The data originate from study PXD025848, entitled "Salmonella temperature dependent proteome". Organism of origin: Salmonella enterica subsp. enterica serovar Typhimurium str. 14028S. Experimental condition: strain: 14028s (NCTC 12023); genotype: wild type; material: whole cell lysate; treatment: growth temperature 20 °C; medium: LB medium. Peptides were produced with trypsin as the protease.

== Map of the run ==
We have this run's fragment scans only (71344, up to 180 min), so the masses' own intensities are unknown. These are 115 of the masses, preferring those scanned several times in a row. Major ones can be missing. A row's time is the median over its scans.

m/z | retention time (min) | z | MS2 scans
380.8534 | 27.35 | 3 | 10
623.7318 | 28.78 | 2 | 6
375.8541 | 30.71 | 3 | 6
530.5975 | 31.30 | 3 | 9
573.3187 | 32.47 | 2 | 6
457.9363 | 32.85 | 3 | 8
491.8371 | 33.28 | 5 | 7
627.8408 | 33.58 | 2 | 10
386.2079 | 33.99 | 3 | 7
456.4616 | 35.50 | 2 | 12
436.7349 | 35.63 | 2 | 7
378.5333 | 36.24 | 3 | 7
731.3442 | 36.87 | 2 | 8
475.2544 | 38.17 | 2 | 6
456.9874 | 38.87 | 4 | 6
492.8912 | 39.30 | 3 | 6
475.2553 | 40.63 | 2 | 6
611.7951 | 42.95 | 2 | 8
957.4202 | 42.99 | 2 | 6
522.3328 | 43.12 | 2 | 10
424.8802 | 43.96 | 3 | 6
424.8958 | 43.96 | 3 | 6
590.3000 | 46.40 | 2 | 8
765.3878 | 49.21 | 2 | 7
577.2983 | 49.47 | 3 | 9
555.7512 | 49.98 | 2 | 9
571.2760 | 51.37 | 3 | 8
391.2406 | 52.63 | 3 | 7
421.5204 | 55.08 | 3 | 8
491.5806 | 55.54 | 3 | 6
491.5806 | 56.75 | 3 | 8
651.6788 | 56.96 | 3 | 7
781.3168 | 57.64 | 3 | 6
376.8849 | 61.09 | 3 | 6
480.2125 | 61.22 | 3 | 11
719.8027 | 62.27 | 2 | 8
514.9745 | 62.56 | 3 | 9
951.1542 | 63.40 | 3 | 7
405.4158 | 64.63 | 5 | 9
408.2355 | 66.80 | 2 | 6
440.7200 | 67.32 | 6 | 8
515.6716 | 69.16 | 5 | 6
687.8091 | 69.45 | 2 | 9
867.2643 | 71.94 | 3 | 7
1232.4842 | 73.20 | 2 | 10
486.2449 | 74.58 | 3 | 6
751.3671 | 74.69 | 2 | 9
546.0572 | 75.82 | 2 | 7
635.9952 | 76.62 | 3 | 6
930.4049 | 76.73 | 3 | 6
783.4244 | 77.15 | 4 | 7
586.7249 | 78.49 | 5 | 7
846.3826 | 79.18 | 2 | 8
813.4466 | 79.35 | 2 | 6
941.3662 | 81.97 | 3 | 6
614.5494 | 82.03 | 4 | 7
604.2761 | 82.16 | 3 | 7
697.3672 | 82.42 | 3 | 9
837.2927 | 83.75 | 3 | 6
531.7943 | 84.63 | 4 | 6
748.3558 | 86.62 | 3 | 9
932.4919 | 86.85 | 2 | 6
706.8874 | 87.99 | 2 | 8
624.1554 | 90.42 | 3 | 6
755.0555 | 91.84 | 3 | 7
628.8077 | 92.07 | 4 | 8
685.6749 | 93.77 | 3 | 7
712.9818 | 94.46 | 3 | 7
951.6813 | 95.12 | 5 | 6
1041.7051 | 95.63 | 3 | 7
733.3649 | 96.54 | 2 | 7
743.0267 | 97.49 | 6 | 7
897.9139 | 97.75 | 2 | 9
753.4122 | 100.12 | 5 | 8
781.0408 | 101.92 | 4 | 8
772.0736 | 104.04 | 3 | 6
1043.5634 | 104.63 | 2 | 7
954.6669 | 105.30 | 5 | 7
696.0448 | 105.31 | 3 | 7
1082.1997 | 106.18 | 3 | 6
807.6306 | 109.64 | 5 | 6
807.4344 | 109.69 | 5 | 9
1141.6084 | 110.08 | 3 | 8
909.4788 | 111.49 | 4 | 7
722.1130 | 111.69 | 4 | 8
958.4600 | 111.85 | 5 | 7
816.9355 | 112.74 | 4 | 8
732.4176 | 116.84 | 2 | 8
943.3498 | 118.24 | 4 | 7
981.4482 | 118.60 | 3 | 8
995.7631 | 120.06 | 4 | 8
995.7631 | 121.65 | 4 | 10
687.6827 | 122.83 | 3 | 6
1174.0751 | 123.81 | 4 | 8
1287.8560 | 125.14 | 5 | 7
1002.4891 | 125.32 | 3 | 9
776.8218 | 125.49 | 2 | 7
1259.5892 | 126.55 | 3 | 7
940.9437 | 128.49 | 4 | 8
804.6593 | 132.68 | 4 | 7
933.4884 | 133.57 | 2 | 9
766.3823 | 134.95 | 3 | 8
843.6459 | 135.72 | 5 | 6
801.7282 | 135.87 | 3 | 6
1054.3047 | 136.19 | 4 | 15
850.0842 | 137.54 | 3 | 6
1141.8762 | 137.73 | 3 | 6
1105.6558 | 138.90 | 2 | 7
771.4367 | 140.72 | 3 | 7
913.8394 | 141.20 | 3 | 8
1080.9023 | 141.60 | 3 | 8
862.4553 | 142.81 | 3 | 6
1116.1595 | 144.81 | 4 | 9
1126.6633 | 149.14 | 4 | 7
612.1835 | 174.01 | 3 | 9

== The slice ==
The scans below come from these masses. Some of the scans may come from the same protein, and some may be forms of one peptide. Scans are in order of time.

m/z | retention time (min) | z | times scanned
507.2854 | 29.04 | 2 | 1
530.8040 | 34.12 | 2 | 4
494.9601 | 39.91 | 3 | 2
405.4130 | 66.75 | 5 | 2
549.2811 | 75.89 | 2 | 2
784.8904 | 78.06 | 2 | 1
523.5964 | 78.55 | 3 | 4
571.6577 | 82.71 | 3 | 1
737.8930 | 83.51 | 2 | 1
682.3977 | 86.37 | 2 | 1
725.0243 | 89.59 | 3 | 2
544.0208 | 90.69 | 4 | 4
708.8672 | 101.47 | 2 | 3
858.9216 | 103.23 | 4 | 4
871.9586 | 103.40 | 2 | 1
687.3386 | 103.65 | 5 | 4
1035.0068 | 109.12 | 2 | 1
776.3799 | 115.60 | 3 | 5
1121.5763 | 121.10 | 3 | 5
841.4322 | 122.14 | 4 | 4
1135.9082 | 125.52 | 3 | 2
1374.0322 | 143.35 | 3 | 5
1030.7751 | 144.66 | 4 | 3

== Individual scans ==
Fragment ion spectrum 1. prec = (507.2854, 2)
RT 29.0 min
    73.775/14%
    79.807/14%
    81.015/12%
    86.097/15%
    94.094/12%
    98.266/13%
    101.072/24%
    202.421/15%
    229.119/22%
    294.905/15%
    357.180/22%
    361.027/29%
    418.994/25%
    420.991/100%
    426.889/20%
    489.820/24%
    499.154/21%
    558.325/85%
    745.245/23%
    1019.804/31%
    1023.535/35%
Peptide matches:
* LDQVPADKK, 0.90
Protein: Superoxide dismutase [Mn] (sodA, P43019)
Assignments: 558.325: y5, 101.072: immonium Q, 357.180: b3, 229.119: b2, 86.097: immonium L/I

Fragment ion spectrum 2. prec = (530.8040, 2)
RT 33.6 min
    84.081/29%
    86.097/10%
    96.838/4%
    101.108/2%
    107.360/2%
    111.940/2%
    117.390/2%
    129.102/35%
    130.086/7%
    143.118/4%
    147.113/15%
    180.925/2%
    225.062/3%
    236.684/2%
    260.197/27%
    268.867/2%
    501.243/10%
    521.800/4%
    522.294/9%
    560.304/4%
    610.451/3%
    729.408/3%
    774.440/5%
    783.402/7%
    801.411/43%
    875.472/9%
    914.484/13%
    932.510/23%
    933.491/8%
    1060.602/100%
Peptide matches:
* KGTTLQGDLK, 0.99
Protein: Superoxide dismutase [Mn] (sodA, P43019)
Assignments: 1060.602: prec, 801.411: b8, 129.102: y1-18, 84.081: immonium K-17, 260.197: y2, 932.510: y9, 147.113: y1, 914.484: b9, 86.097: immonium L/I, 875.472: y8, 522.294: prec-17^2, 130.086: y1-17, 783.402: b8-18, 774.440: y7, 521.800: prec-18^2, 560.304: y5, 101.108: a1

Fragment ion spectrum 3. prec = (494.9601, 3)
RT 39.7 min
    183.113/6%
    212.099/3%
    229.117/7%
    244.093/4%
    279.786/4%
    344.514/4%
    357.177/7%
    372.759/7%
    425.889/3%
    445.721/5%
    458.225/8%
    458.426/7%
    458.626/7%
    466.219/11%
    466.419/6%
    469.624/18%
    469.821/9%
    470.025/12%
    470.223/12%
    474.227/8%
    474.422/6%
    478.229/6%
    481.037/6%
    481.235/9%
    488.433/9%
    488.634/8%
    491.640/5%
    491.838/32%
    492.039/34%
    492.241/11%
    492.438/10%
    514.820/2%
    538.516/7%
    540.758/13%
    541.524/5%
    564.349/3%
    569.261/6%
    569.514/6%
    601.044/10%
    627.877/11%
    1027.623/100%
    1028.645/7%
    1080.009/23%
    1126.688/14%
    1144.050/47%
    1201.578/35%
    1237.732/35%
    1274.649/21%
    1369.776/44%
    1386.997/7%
Compared with scan 1, this peptide measures about 469.30 Da heavier. Recurring here: that scan's b2 and b3. Moved by the same mass: scan 1's y5 to 1027.623 (y9 here).
Peptide matches:
* LDQVPADKKTVLR, 0.90
Protein: Superoxide dismutase [Mn] (sodA, P43019)
Assignments: 1027.623: y9, 1369.776: y12, 1237.732: y11-17, 1126.688: y10, 627.877: y11^2, 372.759: y6^2, 357.177: b3, 229.117: b2

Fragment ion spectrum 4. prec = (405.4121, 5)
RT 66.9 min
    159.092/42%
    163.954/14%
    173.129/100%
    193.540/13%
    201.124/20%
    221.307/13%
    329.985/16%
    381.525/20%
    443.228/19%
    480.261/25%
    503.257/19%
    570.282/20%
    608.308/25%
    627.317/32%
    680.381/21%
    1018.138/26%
Peptide matches:
* TVLRN(+0.98)NAGGHANHSLFWK, 0.40
* TVLRNN(+0.98)AGGHANHSLFWK, 0.25
Protein: Superoxide dismutase [Mn] (sodA, P43019), if the peptide is right
Assignments for the leading candidate: 173.129: a2, 159.092: immonium W, 627.317: y11^2, 608.308: y16^3, 480.261: y3, 680.381: y5, 570.282: y9^2, 201.124: b2

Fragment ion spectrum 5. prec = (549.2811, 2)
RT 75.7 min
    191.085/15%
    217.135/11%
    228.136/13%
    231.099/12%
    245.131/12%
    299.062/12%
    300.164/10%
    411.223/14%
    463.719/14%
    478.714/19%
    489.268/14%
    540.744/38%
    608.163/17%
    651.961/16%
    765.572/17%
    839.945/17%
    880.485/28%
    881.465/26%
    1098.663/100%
Peptide matches: unidentified

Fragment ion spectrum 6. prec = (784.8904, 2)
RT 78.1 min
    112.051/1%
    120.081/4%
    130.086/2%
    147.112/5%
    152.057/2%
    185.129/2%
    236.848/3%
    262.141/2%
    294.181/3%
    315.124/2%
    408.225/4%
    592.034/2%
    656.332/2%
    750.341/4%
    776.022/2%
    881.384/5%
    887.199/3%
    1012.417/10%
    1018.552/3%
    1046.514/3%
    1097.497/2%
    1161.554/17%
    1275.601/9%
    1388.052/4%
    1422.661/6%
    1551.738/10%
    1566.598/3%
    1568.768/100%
Peptide matches:
* AAIERDFGSVDNFK, 0.90
Protein: Superoxide dismutase [Mn] (sodA, P43019)
Assignments: 1568.768: prec, 1161.554: b11, 1275.601: b12, 1422.661: b13, 147.112: y1, 120.081: immonium F, 408.225: y3, 294.181: y2, 1046.514: b10, 130.086: y1-17, 656.332: b6

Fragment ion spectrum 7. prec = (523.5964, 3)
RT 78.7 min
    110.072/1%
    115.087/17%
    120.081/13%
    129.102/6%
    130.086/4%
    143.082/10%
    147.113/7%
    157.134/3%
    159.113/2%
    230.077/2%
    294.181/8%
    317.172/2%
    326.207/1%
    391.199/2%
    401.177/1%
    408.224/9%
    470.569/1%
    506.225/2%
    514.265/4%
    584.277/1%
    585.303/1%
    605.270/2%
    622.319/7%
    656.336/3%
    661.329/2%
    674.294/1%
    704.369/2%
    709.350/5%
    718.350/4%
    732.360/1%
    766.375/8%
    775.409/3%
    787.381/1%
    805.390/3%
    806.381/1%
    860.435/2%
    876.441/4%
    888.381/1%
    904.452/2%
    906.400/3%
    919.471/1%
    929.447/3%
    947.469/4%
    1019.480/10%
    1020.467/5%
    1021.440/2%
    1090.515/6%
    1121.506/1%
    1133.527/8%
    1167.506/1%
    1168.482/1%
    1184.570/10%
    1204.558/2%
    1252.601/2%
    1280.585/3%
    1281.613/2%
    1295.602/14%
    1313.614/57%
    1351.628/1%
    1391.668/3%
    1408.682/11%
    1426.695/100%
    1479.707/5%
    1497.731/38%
The same neutral mass as scan 6, at another charge. The peaks in common include that scan's b6, y1, y2 and y3.
Peptide matches:
* AAIERDFGSVDNFK, 0.99
Protein: Superoxide dismutase [Mn] (sodA, P43019)
Assignments: 1426.695: y12, 1313.614: y11, 1497.731: y13, 115.087: a2, 1295.602: y11-18, 120.081: immonium F, 1408.682: y12-18, 143.082: b2, 1184.570: y10, 408.224: y3, 766.375: y7, 294.181: y2, 622.319: y5, 147.113: y1, 129.102: y1-18, 709.350: y6, 514.265: int IERD, 130.086: y1-17, 656.336: b6, 929.447: b9-18, 230.077: int DN, 506.225: y4-17, 391.199: y3-17, 584.277: y10-17^2, 401.177: int ERD

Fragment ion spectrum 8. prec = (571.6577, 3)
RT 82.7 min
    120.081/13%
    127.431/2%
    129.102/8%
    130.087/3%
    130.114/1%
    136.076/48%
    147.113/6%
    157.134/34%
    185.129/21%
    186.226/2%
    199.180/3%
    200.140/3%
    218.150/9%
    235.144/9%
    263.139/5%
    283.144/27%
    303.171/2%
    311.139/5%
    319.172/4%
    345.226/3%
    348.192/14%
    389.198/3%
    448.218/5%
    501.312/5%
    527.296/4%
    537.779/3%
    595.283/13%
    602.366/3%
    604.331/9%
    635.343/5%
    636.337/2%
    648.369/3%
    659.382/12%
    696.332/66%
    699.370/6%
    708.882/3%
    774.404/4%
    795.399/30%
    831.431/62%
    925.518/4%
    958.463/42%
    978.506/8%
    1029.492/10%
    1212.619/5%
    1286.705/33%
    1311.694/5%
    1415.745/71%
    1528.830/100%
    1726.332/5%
Peptide matches:
* ALIEQRLEGVSAEVAK, 0.90
Protein: Probable endoribonuclease YicC (yicC, Q7CPH3)
Assignments: 1528.830: y14, 1415.745: y13, 157.134: a2, 1286.705: y12, 185.129: b2, 604.331: y6, 218.150: y2, 129.102: y1-18, 699.370: y13-18^2, 147.113: y1, 635.343: y12-17^2, 527.296: int IEQR, 130.087: y1-17, 200.140: y2-18
Probable co-eluting peptide: YFGDGTGVGLR [z=2] - 311.139: b2, 345.226: y3, 501.312: y5, 602.366: y6, 659.382: y7, 831.431: y9, 978.506: y10

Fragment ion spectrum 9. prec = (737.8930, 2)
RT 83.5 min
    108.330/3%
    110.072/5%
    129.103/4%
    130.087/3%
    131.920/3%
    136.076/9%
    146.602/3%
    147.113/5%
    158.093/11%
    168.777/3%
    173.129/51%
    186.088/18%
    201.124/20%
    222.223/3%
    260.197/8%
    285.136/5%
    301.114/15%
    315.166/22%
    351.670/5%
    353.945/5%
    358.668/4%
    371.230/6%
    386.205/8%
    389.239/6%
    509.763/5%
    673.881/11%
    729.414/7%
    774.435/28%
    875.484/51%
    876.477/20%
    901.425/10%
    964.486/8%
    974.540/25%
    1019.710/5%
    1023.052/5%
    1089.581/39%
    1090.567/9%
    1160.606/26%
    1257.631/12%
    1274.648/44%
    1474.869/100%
Peptide matches:
* SINADVTNSAIELK, 0.99
Protein: Probable endoribonuclease YicC (yicC, Q7CPH3)
Assignments: 173.129: a2, 875.484: y8, 1274.648: y12, 1089.581: y10, 774.435: y7, 1160.606: y11, 315.166: b3, 201.124: b2, 186.088: int NA, 301.114: int NAD, 1257.631: y12-17, 158.093: int NA-28, 386.205: b4, 260.197: y2, 389.239: y3, 371.230: y3-18, 147.113: y1, 129.103: y1-18, 130.087: y1-17

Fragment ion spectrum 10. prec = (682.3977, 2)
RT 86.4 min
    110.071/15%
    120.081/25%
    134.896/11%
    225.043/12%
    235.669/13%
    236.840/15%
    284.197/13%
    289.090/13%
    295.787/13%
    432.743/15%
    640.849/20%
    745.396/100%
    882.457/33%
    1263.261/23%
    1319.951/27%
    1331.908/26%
Peptide matches:
* GLIVVHPMTALGR, 0.90
Protein: YibL family ribosome-associated protein (yibL, A0A0F6B8I3)
Assignments: 745.396: y7, 882.457: y8, 110.071: immonium H, 284.197: b3

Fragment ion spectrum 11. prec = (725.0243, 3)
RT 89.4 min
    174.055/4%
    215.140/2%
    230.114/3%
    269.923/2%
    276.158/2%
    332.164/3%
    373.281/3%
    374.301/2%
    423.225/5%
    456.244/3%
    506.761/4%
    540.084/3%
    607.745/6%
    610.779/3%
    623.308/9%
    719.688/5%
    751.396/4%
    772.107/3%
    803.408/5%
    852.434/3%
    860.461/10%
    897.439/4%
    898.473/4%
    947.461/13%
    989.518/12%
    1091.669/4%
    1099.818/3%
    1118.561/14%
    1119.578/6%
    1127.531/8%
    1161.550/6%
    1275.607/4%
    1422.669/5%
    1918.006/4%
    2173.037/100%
Relative to scan 6, this peptide measures about 604.28 Da heavier. Shared peaks include that scan's b11, b12 and b13. Shifted by that mass: that scan's y1 to 751.396 (y6 here), y2 to 898.473 (y7 here).
Peptide matches:
* AAIERDFGSVDNFKAEFEK, 0.99
Protein: Superoxide dismutase [Mn] (sodA, P43019)
Assignments: 947.461: b9, 623.308: y5, 1127.531: y9, 1161.550: b11, 1422.669: b13, 423.225: y3, 803.408: b7, 506.761: y8^2, 898.473: y7, 1275.607: b12, 751.396: y6, 276.158: y2

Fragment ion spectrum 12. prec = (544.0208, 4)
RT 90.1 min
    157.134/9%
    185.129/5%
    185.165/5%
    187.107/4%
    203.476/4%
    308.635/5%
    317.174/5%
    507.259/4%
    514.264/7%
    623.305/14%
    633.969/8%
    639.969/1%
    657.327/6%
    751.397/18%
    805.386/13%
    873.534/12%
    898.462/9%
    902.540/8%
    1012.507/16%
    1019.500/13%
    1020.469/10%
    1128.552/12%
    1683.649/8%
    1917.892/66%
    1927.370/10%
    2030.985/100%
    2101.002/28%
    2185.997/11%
Same neutral mass as scan 11, at another charge. Recurring here: scan 11's y5, y6 and y7.
Peptide matches:
* AAIERDFGSVDNFKAEFEK, 0.90
Protein: Superoxide dismutase [Mn] (sodA, P43019)
Assignments: 2030.985: y17, 1917.892: y16, 751.397: y6, 1012.507: y8, 623.305: y5, 157.134: int AI-28, 898.462: y7, 514.264: int IERD, 657.327: y11^2, 185.129: int AI, 187.107: int SV, 639.969: y16^3

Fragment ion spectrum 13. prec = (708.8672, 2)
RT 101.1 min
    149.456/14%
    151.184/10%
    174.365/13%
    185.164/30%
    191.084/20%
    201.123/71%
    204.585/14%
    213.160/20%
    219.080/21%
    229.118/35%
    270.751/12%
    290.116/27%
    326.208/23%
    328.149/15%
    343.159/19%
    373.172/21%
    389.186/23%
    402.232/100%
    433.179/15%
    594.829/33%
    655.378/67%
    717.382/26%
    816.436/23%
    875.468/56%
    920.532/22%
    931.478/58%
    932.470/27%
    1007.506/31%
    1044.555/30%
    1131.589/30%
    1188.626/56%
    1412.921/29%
Peptide matches:
* DLGSLDVNDVIEK, 0.99
Protein: Threonine--tRNA ligase (thrS, Q8ZPS9)
Assignments: 201.123: a2, 931.478: y8, 1188.626: y11, 229.118: b2, 1044.555: y9, 1131.589: y10, 717.382: y6, 816.436: y7, 373.172: b4
Probable co-eluting peptide: SMAVVGC(+57.02)DPSIMGYGPVPASK [z=3] - 219.080: b2, 290.116: b3, 389.186: b4, 402.232: y4, 655.378: y7, 875.468: y9

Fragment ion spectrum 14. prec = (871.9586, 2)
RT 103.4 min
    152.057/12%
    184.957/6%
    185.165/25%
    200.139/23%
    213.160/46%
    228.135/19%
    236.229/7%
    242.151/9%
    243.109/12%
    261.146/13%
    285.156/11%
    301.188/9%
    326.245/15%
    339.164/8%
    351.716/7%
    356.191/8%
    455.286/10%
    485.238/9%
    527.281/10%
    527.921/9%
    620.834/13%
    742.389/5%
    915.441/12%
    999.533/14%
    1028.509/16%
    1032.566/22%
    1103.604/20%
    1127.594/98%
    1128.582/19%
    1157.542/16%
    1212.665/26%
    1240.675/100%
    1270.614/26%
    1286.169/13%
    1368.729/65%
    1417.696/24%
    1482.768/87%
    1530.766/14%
Peptide matches:
* VLIEQMREQIQNIE, 0.99
Protein: Probable endoribonuclease YicC (yicC, Q7CPH3)
Assignments: 1240.675: b10, 1127.594: b9, 1482.768: b12, 1368.729: b11, 213.160: b2, 1270.614: y10-18, 185.165: a2, 1417.696: y11, 200.139: int NI-28, 228.135: int NI, 326.245: b3, 1530.766: y12, 999.533: b8, 261.146: y2, 620.834: b10^2, 243.109: int QN, 455.286: b4, 242.151: int QI, 485.238: y4-18, 356.191: int IQN

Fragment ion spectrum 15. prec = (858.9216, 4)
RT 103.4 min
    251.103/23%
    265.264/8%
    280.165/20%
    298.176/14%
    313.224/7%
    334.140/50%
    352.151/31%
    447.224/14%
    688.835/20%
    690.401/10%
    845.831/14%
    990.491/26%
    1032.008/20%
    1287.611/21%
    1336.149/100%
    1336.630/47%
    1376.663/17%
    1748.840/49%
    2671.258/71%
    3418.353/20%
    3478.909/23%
Peptide matches:
* SYTLPSLPYAYDALEPHFDKQTMEIHHTK, 0.60
Protein: Superoxide dismutase [Mn] (sodA, P43019), if the peptide is right
Assignments: 1336.149: y22^2, 2671.258: y22, 334.140: b3-18, 1748.840: y14, 352.151: b3, 251.103: b2, 1287.611: y21^2, 280.165: int LPS-18, 298.176: int LPS, 447.224: b4-18

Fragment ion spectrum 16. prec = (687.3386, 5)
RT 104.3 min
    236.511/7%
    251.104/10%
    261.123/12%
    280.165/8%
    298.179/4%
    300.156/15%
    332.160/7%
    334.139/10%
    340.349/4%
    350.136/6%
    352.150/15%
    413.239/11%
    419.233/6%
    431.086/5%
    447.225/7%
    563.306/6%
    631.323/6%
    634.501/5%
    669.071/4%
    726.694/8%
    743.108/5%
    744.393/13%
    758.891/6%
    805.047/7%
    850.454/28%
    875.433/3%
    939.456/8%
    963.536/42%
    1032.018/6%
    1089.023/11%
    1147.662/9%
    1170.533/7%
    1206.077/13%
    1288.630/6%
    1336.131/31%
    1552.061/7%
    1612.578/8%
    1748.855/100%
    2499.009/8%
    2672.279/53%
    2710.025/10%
Peptide matches:
* SYTLPSLPYAYDALEPHFDKQTMEIHHTK, 0.90
Protein: Superoxide dismutase [Mn] (sodA, P43019)
Assignments: 1748.855: y14, 1336.131: y22^2, 352.150: b3, 300.156: int DAL, 744.393: b7-18, 1206.077: y20^2, 261.123: int PY, 1089.023: y18^2, 334.139: b3-18, 251.104: b2, 939.456: y15^2, 447.225: b4-18, 332.160: int PYA, 350.136: int AYD

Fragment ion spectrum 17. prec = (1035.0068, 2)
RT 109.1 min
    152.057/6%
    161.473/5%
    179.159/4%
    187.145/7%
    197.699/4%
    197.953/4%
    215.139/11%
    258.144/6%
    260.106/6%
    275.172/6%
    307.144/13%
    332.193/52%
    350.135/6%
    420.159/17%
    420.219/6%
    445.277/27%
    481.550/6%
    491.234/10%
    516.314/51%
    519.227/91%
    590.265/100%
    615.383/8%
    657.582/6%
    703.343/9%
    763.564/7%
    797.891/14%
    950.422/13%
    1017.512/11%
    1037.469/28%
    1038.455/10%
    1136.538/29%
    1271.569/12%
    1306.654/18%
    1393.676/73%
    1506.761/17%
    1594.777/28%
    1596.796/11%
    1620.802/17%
Peptide matches:
* AYDVNISGLVSTTMQNEAR, 0.90
Protein: Toxin addiction system: antidote (ccdA, A0A0F6AW40)
Assignments: 1393.676: y13, 1136.538: y10, 1037.469: y9, 1306.654: y12, 1620.802: y15, 1506.761: y14, 350.135: b3, 258.144: int ISG

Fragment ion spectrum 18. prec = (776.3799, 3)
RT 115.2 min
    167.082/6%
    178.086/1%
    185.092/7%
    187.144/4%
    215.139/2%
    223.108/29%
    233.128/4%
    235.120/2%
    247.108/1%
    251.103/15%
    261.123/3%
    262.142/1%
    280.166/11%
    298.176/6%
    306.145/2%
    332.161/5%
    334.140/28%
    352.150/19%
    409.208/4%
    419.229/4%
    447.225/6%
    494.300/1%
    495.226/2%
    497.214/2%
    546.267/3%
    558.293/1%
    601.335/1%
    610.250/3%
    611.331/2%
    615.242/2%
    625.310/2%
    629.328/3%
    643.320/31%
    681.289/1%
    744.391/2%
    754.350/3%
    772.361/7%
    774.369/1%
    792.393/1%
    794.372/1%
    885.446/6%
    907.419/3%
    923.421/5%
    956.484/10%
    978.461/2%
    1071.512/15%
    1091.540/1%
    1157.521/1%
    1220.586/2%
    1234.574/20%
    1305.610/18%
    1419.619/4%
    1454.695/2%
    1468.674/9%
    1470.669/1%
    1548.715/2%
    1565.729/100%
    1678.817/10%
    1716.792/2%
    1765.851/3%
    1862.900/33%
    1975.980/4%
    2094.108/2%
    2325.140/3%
Relative to scan 16, the neutral mass is about 1105.54 Da lighter. Shared peaks include scan 16's b2 and b3. Shifted by that mass: that scan's y14 to 643.320 (y5 here).
Peptide matches:
* SYTLPSLPYAYDALEPHFDK, 0.99
Protein: Superoxide dismutase [Mn] (sodA, P43019)
Assignments: 1565.729: y13, 1862.900: y16, 643.320: y5, 223.108: a2, 334.140: b3-18, 1234.574: y10, 352.150: b3, 1305.610: y11, 1071.512: y9, 251.103: b2, 280.166: int LPS-18, 956.484: y8, 1678.817: y14, 1468.674: y12, 185.092: int PS, 772.361: y6, 167.082: int PS-18, 298.176: int LPS, 447.225: b4-18, 885.446: y7, 332.161: int PYA, 1975.980: y17, 187.144: int TL-28, 233.128: int PY-28, 409.208: y3, 629.328: int PSLPYA, 754.350: y6-18, 261.123: int PY, 610.250: int PYAYD, 1765.851: y15, 546.267: y4, 744.391: b7-18, 497.214: int PHFD, 495.226: int PYAY, 625.310: y5-18, 215.139: int TL, 235.120: int PH, 262.142: y2, 558.293: int PSLPY, 681.289: int PYAYDA, 774.369: y13-18^2

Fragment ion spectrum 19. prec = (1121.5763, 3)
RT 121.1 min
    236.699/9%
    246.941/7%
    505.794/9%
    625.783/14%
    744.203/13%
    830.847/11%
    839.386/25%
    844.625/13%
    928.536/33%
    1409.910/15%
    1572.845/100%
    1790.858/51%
Peptide matches:
* HHQTYVNNANAALENLPEFASLPVEELITK, 0.60
Protein: Superoxide dismutase [Mn] (sodA, P43019), if the peptide is right
Assignments: 1572.845: y14, 1790.858: b16, 928.536: y8, 839.386: b15^2, 625.783: b11^2

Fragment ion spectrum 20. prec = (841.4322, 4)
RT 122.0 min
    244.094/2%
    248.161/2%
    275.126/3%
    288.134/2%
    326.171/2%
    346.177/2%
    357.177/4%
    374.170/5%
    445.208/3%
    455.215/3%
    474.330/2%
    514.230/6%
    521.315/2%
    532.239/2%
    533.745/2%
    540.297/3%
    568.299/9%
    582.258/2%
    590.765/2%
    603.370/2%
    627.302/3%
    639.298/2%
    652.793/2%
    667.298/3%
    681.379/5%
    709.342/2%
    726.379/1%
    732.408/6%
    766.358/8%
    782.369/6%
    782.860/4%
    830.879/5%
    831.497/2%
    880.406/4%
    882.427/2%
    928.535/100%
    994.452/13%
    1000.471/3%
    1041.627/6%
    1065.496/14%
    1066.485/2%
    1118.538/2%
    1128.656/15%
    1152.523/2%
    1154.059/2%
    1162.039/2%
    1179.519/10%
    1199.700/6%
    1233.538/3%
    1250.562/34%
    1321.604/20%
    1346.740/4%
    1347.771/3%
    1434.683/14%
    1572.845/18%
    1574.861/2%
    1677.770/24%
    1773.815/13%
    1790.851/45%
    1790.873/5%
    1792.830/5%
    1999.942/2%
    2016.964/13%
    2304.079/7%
Peptide matches:
* HHQTYVNNANAALENLPEFASLPVEELITK, 0.99
Protein: Superoxide dismutase [Mn] (sodA, P43019)
Assignments: 928.535: y8, 1790.851: b16, 1250.562: b11, 1677.770: b15, 1321.604: b12, 1572.845: y14, 1128.656: y10, 1434.683: b13, 1065.496: b9, 994.452: b8, 2016.964: b18, 1773.815: b16-17, 1179.519: b10, 568.299: int PVEEL, 766.358: b6, 2304.079: b21-18, 1041.627: y9, 1199.700: y11, 782.369: b14^2, 732.408: y6, 681.379: int PVEELI, 374.170: int PEF, 830.879: b15-17^2, 880.406: b7, 1346.740: y12, 357.177: int LEN, 1000.471: b18-17^2, 455.215: int PVEE, 1233.538: b11-17, 667.298: b5, 445.208: int PEFA, 275.126: b2, 248.161: y2, 1999.942: b18-17, 474.330: y4, 652.793: b12-17^2, 831.497: y7, 603.370: y5, 326.171: int PVE, 532.239: int PEFAS, 709.342: b13-17^2, 639.298: a5, 244.094: int EN, 521.315: y9^2, 1152.523: b21-18^2

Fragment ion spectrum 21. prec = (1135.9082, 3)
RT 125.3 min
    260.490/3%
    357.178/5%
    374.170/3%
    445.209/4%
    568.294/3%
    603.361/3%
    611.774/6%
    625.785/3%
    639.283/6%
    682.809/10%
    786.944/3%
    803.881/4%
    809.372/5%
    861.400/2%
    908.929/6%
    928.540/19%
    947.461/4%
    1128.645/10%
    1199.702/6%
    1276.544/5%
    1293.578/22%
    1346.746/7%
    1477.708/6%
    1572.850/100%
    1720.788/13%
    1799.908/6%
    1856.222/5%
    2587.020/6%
Peptide matches:
* (+43.01)-HHQTYVNNANAALENLPEFASLPVEELITK, 0.35
Protein: Superoxide dismutase [Mn] (sodA, P43019), if the peptide is right
Assignments: 1572.850: y14, 1293.578: b11, 928.540: y8, 1720.788: b15, 1128.645: y10, 682.809: b12^2, 1346.746: y12, 908.929: b16-17^2, 1477.708: b13, 1199.702: y11, 611.774: b10^2, 809.372: b6, 357.178: int LEN, 1276.544: b11-17, 445.209: int PEFA, 803.881: b14^2, 786.944: y14^2, 603.361: y5, 374.170: int PEF

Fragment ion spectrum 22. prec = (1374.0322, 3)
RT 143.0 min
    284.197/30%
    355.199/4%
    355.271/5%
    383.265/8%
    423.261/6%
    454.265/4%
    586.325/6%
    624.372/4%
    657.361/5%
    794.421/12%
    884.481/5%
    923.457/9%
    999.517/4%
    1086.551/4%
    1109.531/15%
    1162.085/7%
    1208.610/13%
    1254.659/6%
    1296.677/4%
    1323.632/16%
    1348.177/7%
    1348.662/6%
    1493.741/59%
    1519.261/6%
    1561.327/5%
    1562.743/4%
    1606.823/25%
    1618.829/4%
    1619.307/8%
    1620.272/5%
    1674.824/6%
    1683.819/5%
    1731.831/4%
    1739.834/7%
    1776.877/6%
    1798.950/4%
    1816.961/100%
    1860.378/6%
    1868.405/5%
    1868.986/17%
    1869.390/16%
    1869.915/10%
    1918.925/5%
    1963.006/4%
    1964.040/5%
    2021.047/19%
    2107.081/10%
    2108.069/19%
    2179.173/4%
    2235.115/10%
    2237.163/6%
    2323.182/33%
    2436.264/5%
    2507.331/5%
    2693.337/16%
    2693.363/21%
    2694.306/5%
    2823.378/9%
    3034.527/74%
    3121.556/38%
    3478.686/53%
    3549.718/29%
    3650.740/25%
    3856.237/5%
Peptide matches:
* LAVVSTANQDSPLMGEAISGASGFPILGLDVWEHAYYLK, 0.99
Protein: Superoxide dismutase [Mn] (sodA, P43019)
Assignments: 1816.961: y15, 3034.527: y28, 1493.741: y12, 3478.686: y32, 3121.556: y29, 2323.182: y21, 284.197: b3, 3549.718: y33, 1606.823: y13, 3650.740: y34, 2693.363: y25, 2108.069: y18, 2021.047: y17, 1869.390: y35^2, 1323.632: y10, 1109.531: y8, 1208.610: y9, 794.421: y6, 923.457: y7, 383.265: b4, 1162.085: y21^2, 1739.834: y32^2, 423.261: y3, 1860.378: y35-18^2, 586.325: y4, 355.271: a4, 657.361: y5, 2507.331: y23, 884.481: b9, 2436.264: y22, 1918.925: y36^2, 1964.040: y16, 1798.950: y15-18, 999.517: b10, 1296.677: b13, 1086.551: b11, 624.372: b7-18, 1618.829: y30^2

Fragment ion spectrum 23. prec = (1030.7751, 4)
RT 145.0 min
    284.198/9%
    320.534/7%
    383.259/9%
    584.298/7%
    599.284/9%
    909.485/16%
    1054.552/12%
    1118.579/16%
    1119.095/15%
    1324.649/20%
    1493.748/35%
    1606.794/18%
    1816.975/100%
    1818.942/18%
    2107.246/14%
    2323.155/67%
The same neutral mass as scan 22, at another charge, but 2 min later. Shared peaks include scan 22's b3, b4, y12, y15 and y21.
Peptide matches:
* LAVVSTANQDSPLMGEAISGASGFPILGLDVWEHAYYLK, 0.60
Protein: Superoxide dismutase [Mn] (sodA, P43019), if the peptide is right
Assignments: 1816.975: y15, 2323.155: y21, 1493.748: y12, 1118.579: y20^2, 1054.552: y18^2, 284.198: b3, 383.259: b4, 599.284: int PLMGEA

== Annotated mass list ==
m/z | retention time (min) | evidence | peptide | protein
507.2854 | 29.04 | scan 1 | LDQVPADKK | sodA
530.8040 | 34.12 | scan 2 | KGTTLQGDLK | sodA
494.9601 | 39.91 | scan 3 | LDQVPADKKTVLR | sodA
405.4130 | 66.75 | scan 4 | TVLRN(+0.98)NAGGHANHSLFWK (only a guess) | sodA, if the peptide is right
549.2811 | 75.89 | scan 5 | no label | -
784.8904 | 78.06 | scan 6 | AAIERDFGSVDNFK | sodA
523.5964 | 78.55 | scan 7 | AAIERDFGSVDNFK | sodA
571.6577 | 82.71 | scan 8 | ALIEQRLEGVSAEVAK | yicC
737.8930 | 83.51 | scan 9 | SINADVTNSAIELK | yicC
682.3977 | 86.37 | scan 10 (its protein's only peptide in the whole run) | GLIVVHPMTALGR | yibL (rests on one peptide)
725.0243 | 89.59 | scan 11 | AAIERDFGSVDNFKAEFEK | sodA
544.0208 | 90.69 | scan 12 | AAIERDFGSVDNFKAEFEK | sodA
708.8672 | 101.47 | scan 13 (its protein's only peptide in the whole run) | DLGSLDVNDVIEK | thrS (rests on one peptide)
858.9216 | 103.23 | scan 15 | SYTLPSLPYAYDALEPHFDKQTMEIHHTK (uncertain) | sodA, if the peptide is right
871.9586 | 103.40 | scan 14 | VLIEQMREQIQNIE | yicC
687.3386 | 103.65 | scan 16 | SYTLPSLPYAYDALEPHFDKQTMEIHHTK | sodA
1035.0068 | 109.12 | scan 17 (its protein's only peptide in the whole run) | AYDVNISGLVSTTMQNEAR | ccdA (rests on one peptide)
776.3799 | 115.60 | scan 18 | SYTLPSLPYAYDALEPHFDK | sodA
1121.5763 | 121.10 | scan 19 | HHQTYVNNANAALENLPEFASLPVEELITK (uncertain) | sodA, if the peptide is right
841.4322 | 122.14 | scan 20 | HHQTYVNNANAALENLPEFASLPVEELITK | sodA
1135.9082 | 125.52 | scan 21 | (+43.01)-HHQTYVNNANAALENLPEFASLPVEELITK (only a guess) | sodA, if the peptide is right
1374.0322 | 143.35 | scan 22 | LAVVSTANQDSPLMGEAISGASGFPILGLDVWEHAYYLK | sodA
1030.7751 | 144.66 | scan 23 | LAVVSTANQDSPLMGEAISGASGFPILGLDVWEHAYYLK (uncertain) | sodA, if the peptide is right

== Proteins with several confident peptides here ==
- Scans 1, 2, 3, 6, 7, 11, 12, 16, 18, 20 and 22: 9 peptides of Superoxide dismutase [Mn] (sodA, P43019). These scans cover residues 2-73, 91-119 and 139-177 of its 206 residues. Scans 4, 15, 19, 21 and 23 may belong here too.
- Scans 8, 9 and 14: 3 peptides of Probable endoribonuclease YicC (yicC, Q7CPH3). These scans cover residues 154-169 and 260-287 of its 287 residues.